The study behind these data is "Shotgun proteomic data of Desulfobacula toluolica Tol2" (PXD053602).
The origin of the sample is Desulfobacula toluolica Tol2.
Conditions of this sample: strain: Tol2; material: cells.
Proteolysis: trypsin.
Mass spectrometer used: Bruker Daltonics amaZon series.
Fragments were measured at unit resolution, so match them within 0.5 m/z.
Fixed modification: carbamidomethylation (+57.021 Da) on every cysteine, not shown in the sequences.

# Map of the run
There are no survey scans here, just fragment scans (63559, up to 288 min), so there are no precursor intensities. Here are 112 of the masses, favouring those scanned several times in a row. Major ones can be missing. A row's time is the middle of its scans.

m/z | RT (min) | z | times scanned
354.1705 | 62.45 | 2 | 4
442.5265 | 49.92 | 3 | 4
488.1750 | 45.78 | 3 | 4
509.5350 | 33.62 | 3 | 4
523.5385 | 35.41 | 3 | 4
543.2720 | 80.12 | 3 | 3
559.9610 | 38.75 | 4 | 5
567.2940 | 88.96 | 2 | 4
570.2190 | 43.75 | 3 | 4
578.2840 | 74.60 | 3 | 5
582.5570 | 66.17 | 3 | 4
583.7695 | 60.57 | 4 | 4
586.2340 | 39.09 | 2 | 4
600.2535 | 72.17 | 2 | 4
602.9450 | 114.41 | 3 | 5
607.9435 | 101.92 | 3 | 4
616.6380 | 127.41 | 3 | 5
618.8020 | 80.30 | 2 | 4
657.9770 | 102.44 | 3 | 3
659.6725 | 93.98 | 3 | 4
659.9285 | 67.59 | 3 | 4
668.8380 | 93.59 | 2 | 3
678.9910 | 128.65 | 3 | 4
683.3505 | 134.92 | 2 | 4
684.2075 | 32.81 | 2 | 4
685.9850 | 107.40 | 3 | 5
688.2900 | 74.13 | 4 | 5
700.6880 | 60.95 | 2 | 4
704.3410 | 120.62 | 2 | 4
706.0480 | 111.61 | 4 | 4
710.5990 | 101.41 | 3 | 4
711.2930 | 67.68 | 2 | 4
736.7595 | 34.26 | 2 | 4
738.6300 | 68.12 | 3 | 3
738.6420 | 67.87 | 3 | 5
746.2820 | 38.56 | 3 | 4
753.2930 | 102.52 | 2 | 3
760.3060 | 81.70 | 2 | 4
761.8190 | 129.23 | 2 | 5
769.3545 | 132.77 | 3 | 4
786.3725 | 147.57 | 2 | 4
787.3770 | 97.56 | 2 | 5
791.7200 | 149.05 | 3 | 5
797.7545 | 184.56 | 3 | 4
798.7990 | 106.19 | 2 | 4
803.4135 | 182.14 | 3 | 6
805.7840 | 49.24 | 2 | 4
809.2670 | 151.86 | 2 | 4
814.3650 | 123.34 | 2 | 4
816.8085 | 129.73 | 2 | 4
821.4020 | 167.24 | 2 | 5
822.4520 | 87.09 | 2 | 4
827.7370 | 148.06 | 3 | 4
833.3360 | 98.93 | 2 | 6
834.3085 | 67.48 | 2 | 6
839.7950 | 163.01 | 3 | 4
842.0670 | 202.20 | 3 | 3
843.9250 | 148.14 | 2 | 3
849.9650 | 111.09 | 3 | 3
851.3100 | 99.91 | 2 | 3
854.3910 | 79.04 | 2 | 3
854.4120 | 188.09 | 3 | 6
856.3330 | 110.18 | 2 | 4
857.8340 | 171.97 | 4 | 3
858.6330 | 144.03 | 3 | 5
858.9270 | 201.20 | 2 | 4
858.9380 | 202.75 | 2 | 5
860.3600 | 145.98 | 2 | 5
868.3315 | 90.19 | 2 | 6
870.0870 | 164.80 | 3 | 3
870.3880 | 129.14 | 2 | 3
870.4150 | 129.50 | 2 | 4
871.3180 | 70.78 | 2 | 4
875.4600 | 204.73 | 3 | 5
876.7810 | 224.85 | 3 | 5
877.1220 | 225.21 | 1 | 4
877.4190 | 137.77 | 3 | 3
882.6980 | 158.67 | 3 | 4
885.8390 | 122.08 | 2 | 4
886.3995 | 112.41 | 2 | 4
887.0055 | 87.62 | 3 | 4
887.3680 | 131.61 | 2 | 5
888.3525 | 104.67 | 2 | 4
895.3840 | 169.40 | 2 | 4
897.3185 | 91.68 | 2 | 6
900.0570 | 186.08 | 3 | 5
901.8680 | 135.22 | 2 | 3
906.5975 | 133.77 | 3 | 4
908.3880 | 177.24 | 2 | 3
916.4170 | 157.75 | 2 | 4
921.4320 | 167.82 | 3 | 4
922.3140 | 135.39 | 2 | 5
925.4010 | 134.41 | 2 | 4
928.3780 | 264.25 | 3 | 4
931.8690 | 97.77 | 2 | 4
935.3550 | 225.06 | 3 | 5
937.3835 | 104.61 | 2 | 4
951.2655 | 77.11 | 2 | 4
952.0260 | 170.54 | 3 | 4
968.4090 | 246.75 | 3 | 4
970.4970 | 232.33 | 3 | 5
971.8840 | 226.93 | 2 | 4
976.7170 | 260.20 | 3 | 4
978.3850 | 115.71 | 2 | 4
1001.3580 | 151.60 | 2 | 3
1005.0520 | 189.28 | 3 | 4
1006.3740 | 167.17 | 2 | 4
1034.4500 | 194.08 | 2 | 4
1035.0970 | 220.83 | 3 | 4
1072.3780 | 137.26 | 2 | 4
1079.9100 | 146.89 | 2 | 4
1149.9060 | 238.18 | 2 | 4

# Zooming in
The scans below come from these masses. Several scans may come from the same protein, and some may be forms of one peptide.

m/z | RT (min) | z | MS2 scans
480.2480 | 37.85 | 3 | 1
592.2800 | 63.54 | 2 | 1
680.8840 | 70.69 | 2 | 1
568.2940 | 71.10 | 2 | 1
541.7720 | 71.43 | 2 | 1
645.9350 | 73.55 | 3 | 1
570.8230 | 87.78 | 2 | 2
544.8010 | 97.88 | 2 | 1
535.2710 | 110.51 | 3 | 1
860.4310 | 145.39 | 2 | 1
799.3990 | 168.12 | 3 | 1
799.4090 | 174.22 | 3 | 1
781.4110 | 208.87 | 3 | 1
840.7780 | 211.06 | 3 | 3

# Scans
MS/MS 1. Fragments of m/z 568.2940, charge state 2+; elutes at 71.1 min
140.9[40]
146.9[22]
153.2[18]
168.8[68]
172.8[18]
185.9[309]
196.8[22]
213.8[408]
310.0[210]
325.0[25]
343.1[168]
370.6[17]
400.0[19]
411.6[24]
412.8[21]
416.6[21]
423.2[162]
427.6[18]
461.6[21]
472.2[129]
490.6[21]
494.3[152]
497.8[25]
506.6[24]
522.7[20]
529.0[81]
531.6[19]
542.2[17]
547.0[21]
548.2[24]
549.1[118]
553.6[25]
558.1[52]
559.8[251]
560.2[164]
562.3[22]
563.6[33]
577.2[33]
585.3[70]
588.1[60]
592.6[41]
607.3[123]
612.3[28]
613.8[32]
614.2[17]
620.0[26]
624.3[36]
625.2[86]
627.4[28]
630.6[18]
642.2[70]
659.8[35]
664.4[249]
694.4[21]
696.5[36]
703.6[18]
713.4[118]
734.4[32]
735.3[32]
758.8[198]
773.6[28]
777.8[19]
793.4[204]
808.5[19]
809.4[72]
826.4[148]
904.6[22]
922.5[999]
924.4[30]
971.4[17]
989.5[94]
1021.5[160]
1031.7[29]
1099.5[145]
Candidate: NVEEGLALYK, confident
From: Adh3: iron-containing alcohol dehydrogenase (adh3, K0NQ24)
Peak assignments: y8 at 922.5; b2 at 213.8; a2 at 185.9; y6 at 664.4; y2 at 310.0; y7 at 793.4; b3 at 343.1; precursor-NH3++ at 560.2; y3 at 423.2; y9 at 1021.5; y4 at 494.3; b8 at 826.4; b4 at 472.2; y5 at 607.3; b7 at 713.4; b9 at 989.5; b6-NH3 at 625.2; b5 at 529.0; b8-NH3 at 809.4; b6 at 642.2; b6-H2O at 624.3; b3-H2O at 325.0; b9-H2O at 971.4

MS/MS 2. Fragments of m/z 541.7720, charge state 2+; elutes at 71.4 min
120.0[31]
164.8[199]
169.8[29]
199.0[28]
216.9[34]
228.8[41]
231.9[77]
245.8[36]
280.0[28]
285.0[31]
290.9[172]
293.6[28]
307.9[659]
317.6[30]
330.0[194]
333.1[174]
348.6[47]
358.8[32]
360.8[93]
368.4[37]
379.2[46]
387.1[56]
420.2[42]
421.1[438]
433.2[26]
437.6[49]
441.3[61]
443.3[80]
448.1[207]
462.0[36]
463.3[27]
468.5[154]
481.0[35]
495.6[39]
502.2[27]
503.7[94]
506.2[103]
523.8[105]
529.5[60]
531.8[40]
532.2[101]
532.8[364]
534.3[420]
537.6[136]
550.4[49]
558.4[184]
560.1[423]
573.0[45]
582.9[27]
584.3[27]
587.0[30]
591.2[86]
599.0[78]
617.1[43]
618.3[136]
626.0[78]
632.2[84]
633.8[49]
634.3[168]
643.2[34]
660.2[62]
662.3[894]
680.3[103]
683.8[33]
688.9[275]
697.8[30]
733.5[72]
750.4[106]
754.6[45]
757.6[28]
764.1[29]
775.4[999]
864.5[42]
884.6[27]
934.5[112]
Candidate: FCIITDTGR, confident
From: Adh3: iron-containing alcohol dehydrogenase (adh3, K0NQ24)
Peak assignments: y7 at 775.4; y6 at 662.3; b2 at 307.9; b3 at 421.1; b4 at 534.3; precursor-H2O++ at 532.8; y4 at 448.1; y3 at 333.1; y8++ at 468.5; b6 at 750.4; a4 at 506.2; y5-NH3 at 532.2; a2 at 280.0

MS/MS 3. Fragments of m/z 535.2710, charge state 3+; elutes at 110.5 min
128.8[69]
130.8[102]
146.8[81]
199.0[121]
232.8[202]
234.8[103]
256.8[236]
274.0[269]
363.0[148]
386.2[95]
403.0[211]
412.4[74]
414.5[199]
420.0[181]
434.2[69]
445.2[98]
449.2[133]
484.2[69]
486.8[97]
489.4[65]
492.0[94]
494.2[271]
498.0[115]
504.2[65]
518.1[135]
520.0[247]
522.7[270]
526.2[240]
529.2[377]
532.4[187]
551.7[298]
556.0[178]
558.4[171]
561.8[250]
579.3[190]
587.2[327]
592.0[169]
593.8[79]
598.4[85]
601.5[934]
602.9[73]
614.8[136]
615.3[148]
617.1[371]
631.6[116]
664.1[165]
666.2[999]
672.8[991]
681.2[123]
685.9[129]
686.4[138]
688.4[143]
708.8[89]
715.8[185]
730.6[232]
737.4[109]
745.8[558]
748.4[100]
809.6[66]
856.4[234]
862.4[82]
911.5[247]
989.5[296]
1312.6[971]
Candidate: ICEPDKLMEEVLK, probable
From: Crt2: 3-hydroxybutyryl-CoA dehydrogenase (Crotonase) (crt2, K0NMS8)
Peak assignments: y11++ at 666.2; b11++ at 672.8; y10++ at 601.5; y12++ at 745.8; precursor-H2O+++ at 529.2; y5 at 617.1; a5 at 587.2; y8 at 989.5; b8++ at 494.2; b2 at 274.0; b7 at 856.4; b3 at 403.0; b6-H2O++ or y9-H2O+++ at 363.0; b5 at 615.3; y6 at 748.4; y1 at 146.8

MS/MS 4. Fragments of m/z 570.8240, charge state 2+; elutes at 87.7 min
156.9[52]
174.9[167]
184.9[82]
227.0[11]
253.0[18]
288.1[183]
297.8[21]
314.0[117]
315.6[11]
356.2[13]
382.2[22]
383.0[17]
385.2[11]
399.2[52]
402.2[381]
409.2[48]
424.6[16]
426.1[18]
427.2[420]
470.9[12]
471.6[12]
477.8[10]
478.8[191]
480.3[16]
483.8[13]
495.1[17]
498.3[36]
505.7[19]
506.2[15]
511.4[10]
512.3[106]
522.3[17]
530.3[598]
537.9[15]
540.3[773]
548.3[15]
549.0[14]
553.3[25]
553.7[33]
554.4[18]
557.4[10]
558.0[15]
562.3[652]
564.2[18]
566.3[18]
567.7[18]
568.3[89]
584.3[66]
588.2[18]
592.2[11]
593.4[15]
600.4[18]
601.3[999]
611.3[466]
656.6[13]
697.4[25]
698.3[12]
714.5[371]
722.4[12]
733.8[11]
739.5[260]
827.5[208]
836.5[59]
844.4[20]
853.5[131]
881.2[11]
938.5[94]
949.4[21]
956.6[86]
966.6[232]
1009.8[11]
Candidate: AIELIAQNLR, confident
From: Adh3: iron-containing alcohol dehydrogenase (adh3, K0NQ24)
Peak assignments: y5 at 601.3; b5 at 540.3; precursor-H2O++ at 562.3; y4 at 530.3; b6 at 611.3; b4 at 427.2; y3 at 402.2; y6 at 714.5; b7 at 739.5; b9 at 966.6; y7 at 827.5; y8++ at 478.8; y2 at 288.1; y1 at 174.9; b8 at 853.5; b3 at 314.0; y4-H2O or a5 at 512.3; y8-H2O or a9 at 938.5; y8 at 956.6; y5-NH3 at 584.3; b8-NH3 at 836.5; a4 at 399.2; b4-H2O at 409.2; y6-NH3 at 697.4; b9-NH3 at 949.4; y6-NH3 isotope at 698.3

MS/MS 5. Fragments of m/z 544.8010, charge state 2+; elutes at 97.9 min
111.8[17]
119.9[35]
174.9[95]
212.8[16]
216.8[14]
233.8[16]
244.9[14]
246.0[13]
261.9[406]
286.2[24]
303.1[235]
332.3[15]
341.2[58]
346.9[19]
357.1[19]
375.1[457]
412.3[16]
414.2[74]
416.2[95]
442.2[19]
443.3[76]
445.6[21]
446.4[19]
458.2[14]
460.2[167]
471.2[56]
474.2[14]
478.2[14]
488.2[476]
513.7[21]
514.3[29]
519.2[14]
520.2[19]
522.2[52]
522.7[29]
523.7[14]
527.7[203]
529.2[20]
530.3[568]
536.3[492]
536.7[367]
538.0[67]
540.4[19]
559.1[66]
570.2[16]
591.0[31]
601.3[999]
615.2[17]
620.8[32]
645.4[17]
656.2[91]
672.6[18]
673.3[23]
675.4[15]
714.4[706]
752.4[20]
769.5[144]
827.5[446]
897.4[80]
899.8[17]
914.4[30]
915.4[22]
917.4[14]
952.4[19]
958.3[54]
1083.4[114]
Candidate: FNLIANLQR, confident
From: Adh3: iron-containing alcohol dehydrogenase (adh3, K0NQ24)
Peak assignments: y5 at 601.3; y6 at 714.4; y4 at 530.3; b4 at 488.2; b3 at 375.1; y7 at 827.5; b2 at 261.9; precursor-NH3++ at 536.7; y2 at 303.1; a4 at 460.2; b7-NH3 at 769.5; y3 at 416.2; y1 at 174.9; b6-NH3 at 656.2; b8-NH3 at 897.4; y7++ at 414.2; b5 at 559.1; b8 at 914.4; y2-NH3 at 286.2; b6 at 673.3; b8 isotope at 915.4

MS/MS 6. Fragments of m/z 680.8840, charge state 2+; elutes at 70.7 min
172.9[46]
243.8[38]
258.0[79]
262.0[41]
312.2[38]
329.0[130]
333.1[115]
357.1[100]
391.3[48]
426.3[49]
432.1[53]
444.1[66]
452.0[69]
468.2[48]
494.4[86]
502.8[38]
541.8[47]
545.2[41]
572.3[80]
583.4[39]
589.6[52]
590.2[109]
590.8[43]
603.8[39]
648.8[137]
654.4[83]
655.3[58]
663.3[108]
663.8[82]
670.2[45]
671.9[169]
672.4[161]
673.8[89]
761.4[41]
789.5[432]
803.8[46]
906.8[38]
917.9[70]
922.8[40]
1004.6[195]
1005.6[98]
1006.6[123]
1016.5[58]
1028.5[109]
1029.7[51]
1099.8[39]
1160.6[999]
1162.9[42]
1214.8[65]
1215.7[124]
Candidate: SLGVSKPFLVADK, confident
From: Adh3: iron-containing alcohol dehydrogenase (adh3, K0NQ24)
Peak assignments: y11 at 1160.6; y7 at 789.5; y9 at 1004.6; precursor-H2O++ at 671.9; a4 at 329.0; y3 at 333.1; b10 at 1028.5; b4 at 357.1; y9 isotope at 1005.6; b6 at 572.3; b3 at 258.0; b5 at 444.1; y4 at 432.1; b5-H2O at 426.3; a2 at 172.9; y5 at 545.2; y2 at 262.0; y9++ at 502.8

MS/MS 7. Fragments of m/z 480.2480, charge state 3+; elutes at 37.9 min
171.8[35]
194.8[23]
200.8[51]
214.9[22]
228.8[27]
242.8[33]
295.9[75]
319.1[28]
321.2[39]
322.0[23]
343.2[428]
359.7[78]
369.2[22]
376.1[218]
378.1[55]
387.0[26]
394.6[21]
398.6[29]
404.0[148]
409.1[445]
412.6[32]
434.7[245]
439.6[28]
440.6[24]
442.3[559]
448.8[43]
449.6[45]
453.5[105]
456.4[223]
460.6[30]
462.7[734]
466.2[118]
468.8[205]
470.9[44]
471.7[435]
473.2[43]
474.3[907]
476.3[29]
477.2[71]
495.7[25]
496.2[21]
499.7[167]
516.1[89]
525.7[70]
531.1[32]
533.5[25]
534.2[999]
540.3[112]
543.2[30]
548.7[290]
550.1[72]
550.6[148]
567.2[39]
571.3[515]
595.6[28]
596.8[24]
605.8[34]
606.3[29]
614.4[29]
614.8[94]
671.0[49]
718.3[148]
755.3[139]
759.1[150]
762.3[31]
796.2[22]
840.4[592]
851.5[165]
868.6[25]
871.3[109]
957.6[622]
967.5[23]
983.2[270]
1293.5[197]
Candidate: NPQTGKEIDIPAR, confident
From: HupA: DNA-binding protein HU 1 (hupA, K0NLG9)
Peak assignments: precursor-H2O+++ at 474.3; y12+++ at 442.3; y5 at 571.3; y8++ at 471.7; y3 at 343.2; b10++ at 548.7; b8++ at 434.7; y4 at 456.4; y9++ at 499.7; y10++ at 550.6; b7 at 755.3; y11++ at 614.8; b7++ at 378.1; y4++ at 228.8; b7-H2O++ at 369.2

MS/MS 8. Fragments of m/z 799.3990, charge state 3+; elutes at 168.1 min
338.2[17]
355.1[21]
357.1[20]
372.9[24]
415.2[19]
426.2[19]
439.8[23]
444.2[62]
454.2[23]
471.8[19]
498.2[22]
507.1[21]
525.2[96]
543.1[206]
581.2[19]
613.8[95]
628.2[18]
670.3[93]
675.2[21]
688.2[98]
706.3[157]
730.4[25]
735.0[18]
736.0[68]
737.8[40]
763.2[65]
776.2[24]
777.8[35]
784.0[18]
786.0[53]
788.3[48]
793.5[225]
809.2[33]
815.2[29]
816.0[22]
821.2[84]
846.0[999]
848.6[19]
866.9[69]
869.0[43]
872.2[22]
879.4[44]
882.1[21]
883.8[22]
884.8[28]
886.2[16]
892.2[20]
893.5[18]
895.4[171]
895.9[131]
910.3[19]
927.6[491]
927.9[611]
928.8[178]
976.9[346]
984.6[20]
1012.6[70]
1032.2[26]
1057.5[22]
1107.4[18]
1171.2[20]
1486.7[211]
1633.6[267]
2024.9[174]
Candidate: AN[+0.9840]GEAVYGFFIPTVTLMGVGSHK, probable
From: Adh3: iron-containing alcohol dehydrogenase (adh3, K0NQ24)
Peak assignments: y16++ at 846.0; y17++ at 927.9; y18++ at 976.9; y15 at 1633.6; precursor-H2O+++ at 793.5; y14 at 1486.7; b6 at 543.1; b7 at 706.3; b7-H2O at 688.2; b6-H2O at 525.2; y12++ at 613.8; y13++ at 670.3; y19++ at 1012.6; b8 at 763.2; b5 at 444.2; b4 at 372.9; b10 at 1057.5; b4-H2O at 355.1; b9-H2O at 892.2; b9 at 910.3

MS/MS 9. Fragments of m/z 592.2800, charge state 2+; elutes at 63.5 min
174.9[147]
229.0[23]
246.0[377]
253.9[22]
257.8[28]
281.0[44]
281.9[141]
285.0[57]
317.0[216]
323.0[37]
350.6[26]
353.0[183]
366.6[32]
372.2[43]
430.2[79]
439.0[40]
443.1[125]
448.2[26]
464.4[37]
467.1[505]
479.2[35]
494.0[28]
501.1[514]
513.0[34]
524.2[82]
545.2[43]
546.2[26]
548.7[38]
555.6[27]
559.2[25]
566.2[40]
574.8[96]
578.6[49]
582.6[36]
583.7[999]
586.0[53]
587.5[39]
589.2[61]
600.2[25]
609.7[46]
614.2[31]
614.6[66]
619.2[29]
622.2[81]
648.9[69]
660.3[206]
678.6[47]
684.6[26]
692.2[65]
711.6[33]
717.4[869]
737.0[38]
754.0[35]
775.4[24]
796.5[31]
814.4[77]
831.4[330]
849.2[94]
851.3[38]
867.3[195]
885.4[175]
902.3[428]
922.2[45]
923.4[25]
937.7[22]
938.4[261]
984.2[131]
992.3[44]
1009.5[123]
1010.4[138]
Candidate: [-17.0265]-QAVANGDDLAAR, confident
From: Adh3: iron-containing alcohol dehydrogenase (adh3, K0NQ24)
Peak assignments: y7 at 717.4; y10++ at 501.1; b5 at 467.1; y9 at 902.3; y2 at 246.0; y8 at 831.4; b10 at 938.4; y3 at 317.0; y6 at 660.3; b9 at 867.3; b4 at 353.0; y9-NH3 at 885.4; y1 at 174.9; b3 at 281.9; b11 at 1009.5; b9-H2O at 849.2; b6 at 524.2; b7-NH3 at 622.2; y4 at 430.2; y8-NH3 at 814.4; b11-NH3 at 992.3; y5 at 545.2; y2-NH3 at 229.0; a3 at 253.9

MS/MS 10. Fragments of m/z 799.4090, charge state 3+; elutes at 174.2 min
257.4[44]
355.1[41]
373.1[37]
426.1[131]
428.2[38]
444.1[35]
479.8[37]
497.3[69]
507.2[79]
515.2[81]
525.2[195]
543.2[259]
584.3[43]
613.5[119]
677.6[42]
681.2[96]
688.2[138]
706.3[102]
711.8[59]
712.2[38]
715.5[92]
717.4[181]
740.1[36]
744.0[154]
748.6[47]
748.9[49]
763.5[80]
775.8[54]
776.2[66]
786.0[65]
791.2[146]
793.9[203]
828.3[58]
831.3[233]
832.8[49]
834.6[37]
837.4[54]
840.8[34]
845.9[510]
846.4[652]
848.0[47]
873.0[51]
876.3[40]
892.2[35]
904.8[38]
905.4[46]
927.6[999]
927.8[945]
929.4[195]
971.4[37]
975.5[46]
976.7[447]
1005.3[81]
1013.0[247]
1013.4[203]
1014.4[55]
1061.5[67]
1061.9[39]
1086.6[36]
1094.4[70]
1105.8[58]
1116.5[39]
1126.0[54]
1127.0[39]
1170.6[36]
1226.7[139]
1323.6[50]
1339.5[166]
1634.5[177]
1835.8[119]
Same precursor as scan 8, but 6 min later. Recurring here: that scan's b4, b5, b6, b7, b8, y16++, y17++ and y19++.
Candidate: AN[+0.9840]GEAVYGFFIPTVTLMGVGSHK, probable
From: Adh3: iron-containing alcohol dehydrogenase (adh3, K0NQ24)
Peak assignments: y17++ at 927.6; y16++ at 846.4; b6 at 543.2; y19++ at 1013.0; b20++ at 1013.4; y9 at 929.4; b6-H2O at 525.2; y14++ at 744.0; y12 at 1226.7; b7-H2O at 688.2; b5-H2O at 426.1; y17-H2O at 1835.8; b7 at 706.3; y7 at 715.5; a6 or y10++ at 515.2; b8 at 763.5; y21++ at 1105.8; y8 at 828.3; y6 at 584.3; b4-H2O at 355.1; b22-H2O++ at 1116.5; y4 at 428.2; b4 at 373.1; b11 at 1170.6; b5 at 444.1

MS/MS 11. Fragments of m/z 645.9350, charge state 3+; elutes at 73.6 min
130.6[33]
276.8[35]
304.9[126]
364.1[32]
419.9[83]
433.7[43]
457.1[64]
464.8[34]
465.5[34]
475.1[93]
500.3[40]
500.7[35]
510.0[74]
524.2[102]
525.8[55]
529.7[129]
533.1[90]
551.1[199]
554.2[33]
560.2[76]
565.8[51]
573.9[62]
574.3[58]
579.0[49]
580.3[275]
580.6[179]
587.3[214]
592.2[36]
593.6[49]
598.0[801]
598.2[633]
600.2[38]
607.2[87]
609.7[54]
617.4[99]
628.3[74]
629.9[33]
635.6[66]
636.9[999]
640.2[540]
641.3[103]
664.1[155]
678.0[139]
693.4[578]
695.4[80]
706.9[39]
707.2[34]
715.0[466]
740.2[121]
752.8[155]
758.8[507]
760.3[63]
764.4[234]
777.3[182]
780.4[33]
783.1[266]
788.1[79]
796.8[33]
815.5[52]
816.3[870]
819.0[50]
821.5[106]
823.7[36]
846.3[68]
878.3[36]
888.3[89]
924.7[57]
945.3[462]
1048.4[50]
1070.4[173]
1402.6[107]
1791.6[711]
Candidate: SGCDMIITLGGGSAHDCGK, confident
From: Adh3: iron-containing alcohol dehydrogenase (adh3, K0NQ24)
Peak assignments: y13++ at 636.9; y16++ at 816.3; y17+++ at 598.0; y17 at 1791.6; y14++ at 693.4; precursor-H2O+++ at 640.2; y15++ at 758.8; y10 at 945.3; y12++ at 580.3; b5 at 551.1; b7 at 777.3; b6 at 664.1; y11++ at 529.7; b3 at 304.9; b5-H2O at 533.1; y9 at 888.3; b4 at 419.9; y18++ at 924.7; b10 at 1048.4; b8 at 878.3; y3 at 364.1

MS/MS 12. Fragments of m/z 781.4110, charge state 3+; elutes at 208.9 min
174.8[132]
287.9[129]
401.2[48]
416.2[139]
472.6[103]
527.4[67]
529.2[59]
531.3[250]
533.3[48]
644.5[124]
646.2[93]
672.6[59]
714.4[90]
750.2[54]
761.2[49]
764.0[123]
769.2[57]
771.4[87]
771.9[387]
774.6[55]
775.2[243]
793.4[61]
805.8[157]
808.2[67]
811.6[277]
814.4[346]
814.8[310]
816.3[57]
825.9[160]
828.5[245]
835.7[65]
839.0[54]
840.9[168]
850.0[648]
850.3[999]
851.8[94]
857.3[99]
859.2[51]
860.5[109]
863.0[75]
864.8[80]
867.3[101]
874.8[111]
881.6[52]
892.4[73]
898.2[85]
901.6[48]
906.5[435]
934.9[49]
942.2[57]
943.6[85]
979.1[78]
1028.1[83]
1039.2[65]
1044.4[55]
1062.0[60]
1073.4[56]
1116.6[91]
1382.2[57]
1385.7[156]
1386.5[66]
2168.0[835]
Candidate: ALNALNNALFDELDIALDQIR, probable
From: Crt2: 3-hydroxybutyryl-CoA dehydrogenase (Crotonase) (crt2, K0NMS8)
Peak assignments: b16++ at 850.3; b20 at 2168.0; b17++ at 906.5; y13-H2O++ at 771.9; b15++ at 814.4; y4 at 531.3; y7 at 828.5; b16-H2O++ at 840.9; b15-H2O++ or b15-NH3++ at 805.8; y3 at 416.2; y1 at 174.8; y2 at 287.9; y5 at 644.5; y8++ at 472.6; a9 at 867.3; y8 at 943.6; b19++ at 1028.1; y15-H2O++ or y15-NH3++ at 864.8; y14++ at 816.3

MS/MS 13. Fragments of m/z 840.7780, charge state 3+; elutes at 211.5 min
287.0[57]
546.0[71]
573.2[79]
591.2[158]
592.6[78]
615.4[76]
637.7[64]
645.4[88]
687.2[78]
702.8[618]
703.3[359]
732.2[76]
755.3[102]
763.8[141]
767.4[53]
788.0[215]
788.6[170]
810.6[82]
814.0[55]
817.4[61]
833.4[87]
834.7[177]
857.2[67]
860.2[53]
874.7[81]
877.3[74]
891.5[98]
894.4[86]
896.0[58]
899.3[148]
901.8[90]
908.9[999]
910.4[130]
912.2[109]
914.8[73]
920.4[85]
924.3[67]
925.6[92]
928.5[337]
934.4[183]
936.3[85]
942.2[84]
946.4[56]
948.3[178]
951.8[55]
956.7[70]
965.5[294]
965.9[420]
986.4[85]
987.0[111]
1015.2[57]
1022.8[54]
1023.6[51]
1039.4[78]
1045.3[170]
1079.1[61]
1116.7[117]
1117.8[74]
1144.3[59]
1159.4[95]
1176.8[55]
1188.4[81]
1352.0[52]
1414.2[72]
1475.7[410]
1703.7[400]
Candidate: SFENIILEVADPVATIFFNRPK, probable
From: Crt2: 3-hydroxybutyryl-CoA dehydrogenase (Crotonase) (crt2, K0NMS8)
Peak assignments: y16++ at 908.9; y12++ at 702.8; y17++ at 965.9; y13 at 1475.7; y15 at 1703.7; b8-H2O at 928.5; y14++ at 788.0; precursor-H2O+++ at 834.7; b9 at 1045.3; b5 at 591.2; b10 at 1116.7; y11++ at 645.4; b5-H2O at 573.2; b6-NH3 at 687.2; b10 isotope at 1117.8; b7 at 817.4; y19++ at 1079.1; b8 at 946.4

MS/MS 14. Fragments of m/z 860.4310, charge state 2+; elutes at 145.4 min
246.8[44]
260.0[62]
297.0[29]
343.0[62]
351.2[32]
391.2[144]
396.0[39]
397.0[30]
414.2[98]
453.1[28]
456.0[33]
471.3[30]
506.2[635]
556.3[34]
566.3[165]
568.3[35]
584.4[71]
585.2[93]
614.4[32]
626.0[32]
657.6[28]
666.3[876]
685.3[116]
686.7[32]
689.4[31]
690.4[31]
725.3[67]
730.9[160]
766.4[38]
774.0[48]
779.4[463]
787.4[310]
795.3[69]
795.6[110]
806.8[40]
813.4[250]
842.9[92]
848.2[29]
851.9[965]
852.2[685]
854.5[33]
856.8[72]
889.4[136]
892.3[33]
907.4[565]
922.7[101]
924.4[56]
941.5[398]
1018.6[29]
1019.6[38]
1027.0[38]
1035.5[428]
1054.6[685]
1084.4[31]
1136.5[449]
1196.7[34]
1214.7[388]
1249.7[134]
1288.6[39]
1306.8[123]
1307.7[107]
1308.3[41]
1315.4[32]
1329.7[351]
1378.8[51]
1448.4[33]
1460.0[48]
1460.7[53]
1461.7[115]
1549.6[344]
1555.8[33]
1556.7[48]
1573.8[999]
Candidate: GITAAGLTQQICDMIK, confident
From: Adh3: iron-containing alcohol dehydrogenase (adh3, K0NQ24)
Peak assignments: b15 at 1573.8; precursor-H2O++ at 851.9; y5 at 666.3; precursor-NH3++ at 852.2; b11 at 1054.6; y4 at 506.2; y7 at 907.4; y6 at 779.4; y9 at 1136.5; y8 at 1035.5; b10 at 941.5; b12 at 1214.7; b13 at 1329.7; b9 at 813.4; b7-H2O at 566.3; y3 at 391.2; y7-H2O at 889.4; y10 at 1249.7; y11 at 1306.8; b8 at 685.3; y11 isotope at 1307.7; b5 at 414.2; b7 at 584.4; b10-NH3 at 924.4; b14 at 1460.7; b15-NH3 at 1556.7; y11-H2O at 1288.6; y14-H2O++ at 766.4; b12-H2O at 1196.7; a7 at 556.3; b15-H2O at 1555.8; y12++ at 689.4; b6 at 471.3; b6-H2O at 453.1

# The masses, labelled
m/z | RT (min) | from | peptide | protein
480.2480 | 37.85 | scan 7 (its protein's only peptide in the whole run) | NPQTGKEIDIPAR | hupA (rests on one peptide)
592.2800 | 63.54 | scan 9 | [-17.0265]-QAVANGDDLAAR | adh3
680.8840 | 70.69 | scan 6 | SLGVSKPFLVADK | adh3
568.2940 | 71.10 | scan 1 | NVEEGLALYK | adh3
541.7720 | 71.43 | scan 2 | FCIITDTGR | adh3
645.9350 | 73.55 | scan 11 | SGCDMIITLGGGSAHDCGK | adh3
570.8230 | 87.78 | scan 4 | AIELIAQNLR | adh3
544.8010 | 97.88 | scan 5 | FNLIANLQR | adh3
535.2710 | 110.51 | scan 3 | ICEPDKLMEEVLK | crt2
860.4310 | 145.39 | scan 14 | GITAAGLTQQICDMIK | adh3
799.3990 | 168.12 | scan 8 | AN[+0.9840]GEAVYGFFIPTVTLMGVGSHK | adh3
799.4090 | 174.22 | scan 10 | AN[+0.9840]GEAVYGFFIPTVTLMGVGSHK | adh3
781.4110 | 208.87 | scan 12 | ALNALNNALFDELDIALDQIR | crt2
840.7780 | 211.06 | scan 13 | SFENIILEVADPVATIFFNRPK | crt2

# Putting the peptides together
- Scans 1, 2, 4, 5, 6, 8, 9, 10, 11 and 14: 9 peptides of Adh3: iron-containing alcohol dehydrogenase (adh3, K0NQ24). These scans cover residues 2-24, 32-60, 81-90, 92-110, 154-162, 224-245 and 296-304 of its 388 residues.
- Scans 3, 12 and 13: 3 peptides of Crt2: 3-hydroxybutyryl-CoA dehydrogenase (Crotonase) (crt2, K0NMS8). These scans cover residues 2-44 and 182-194 of its 262 residues.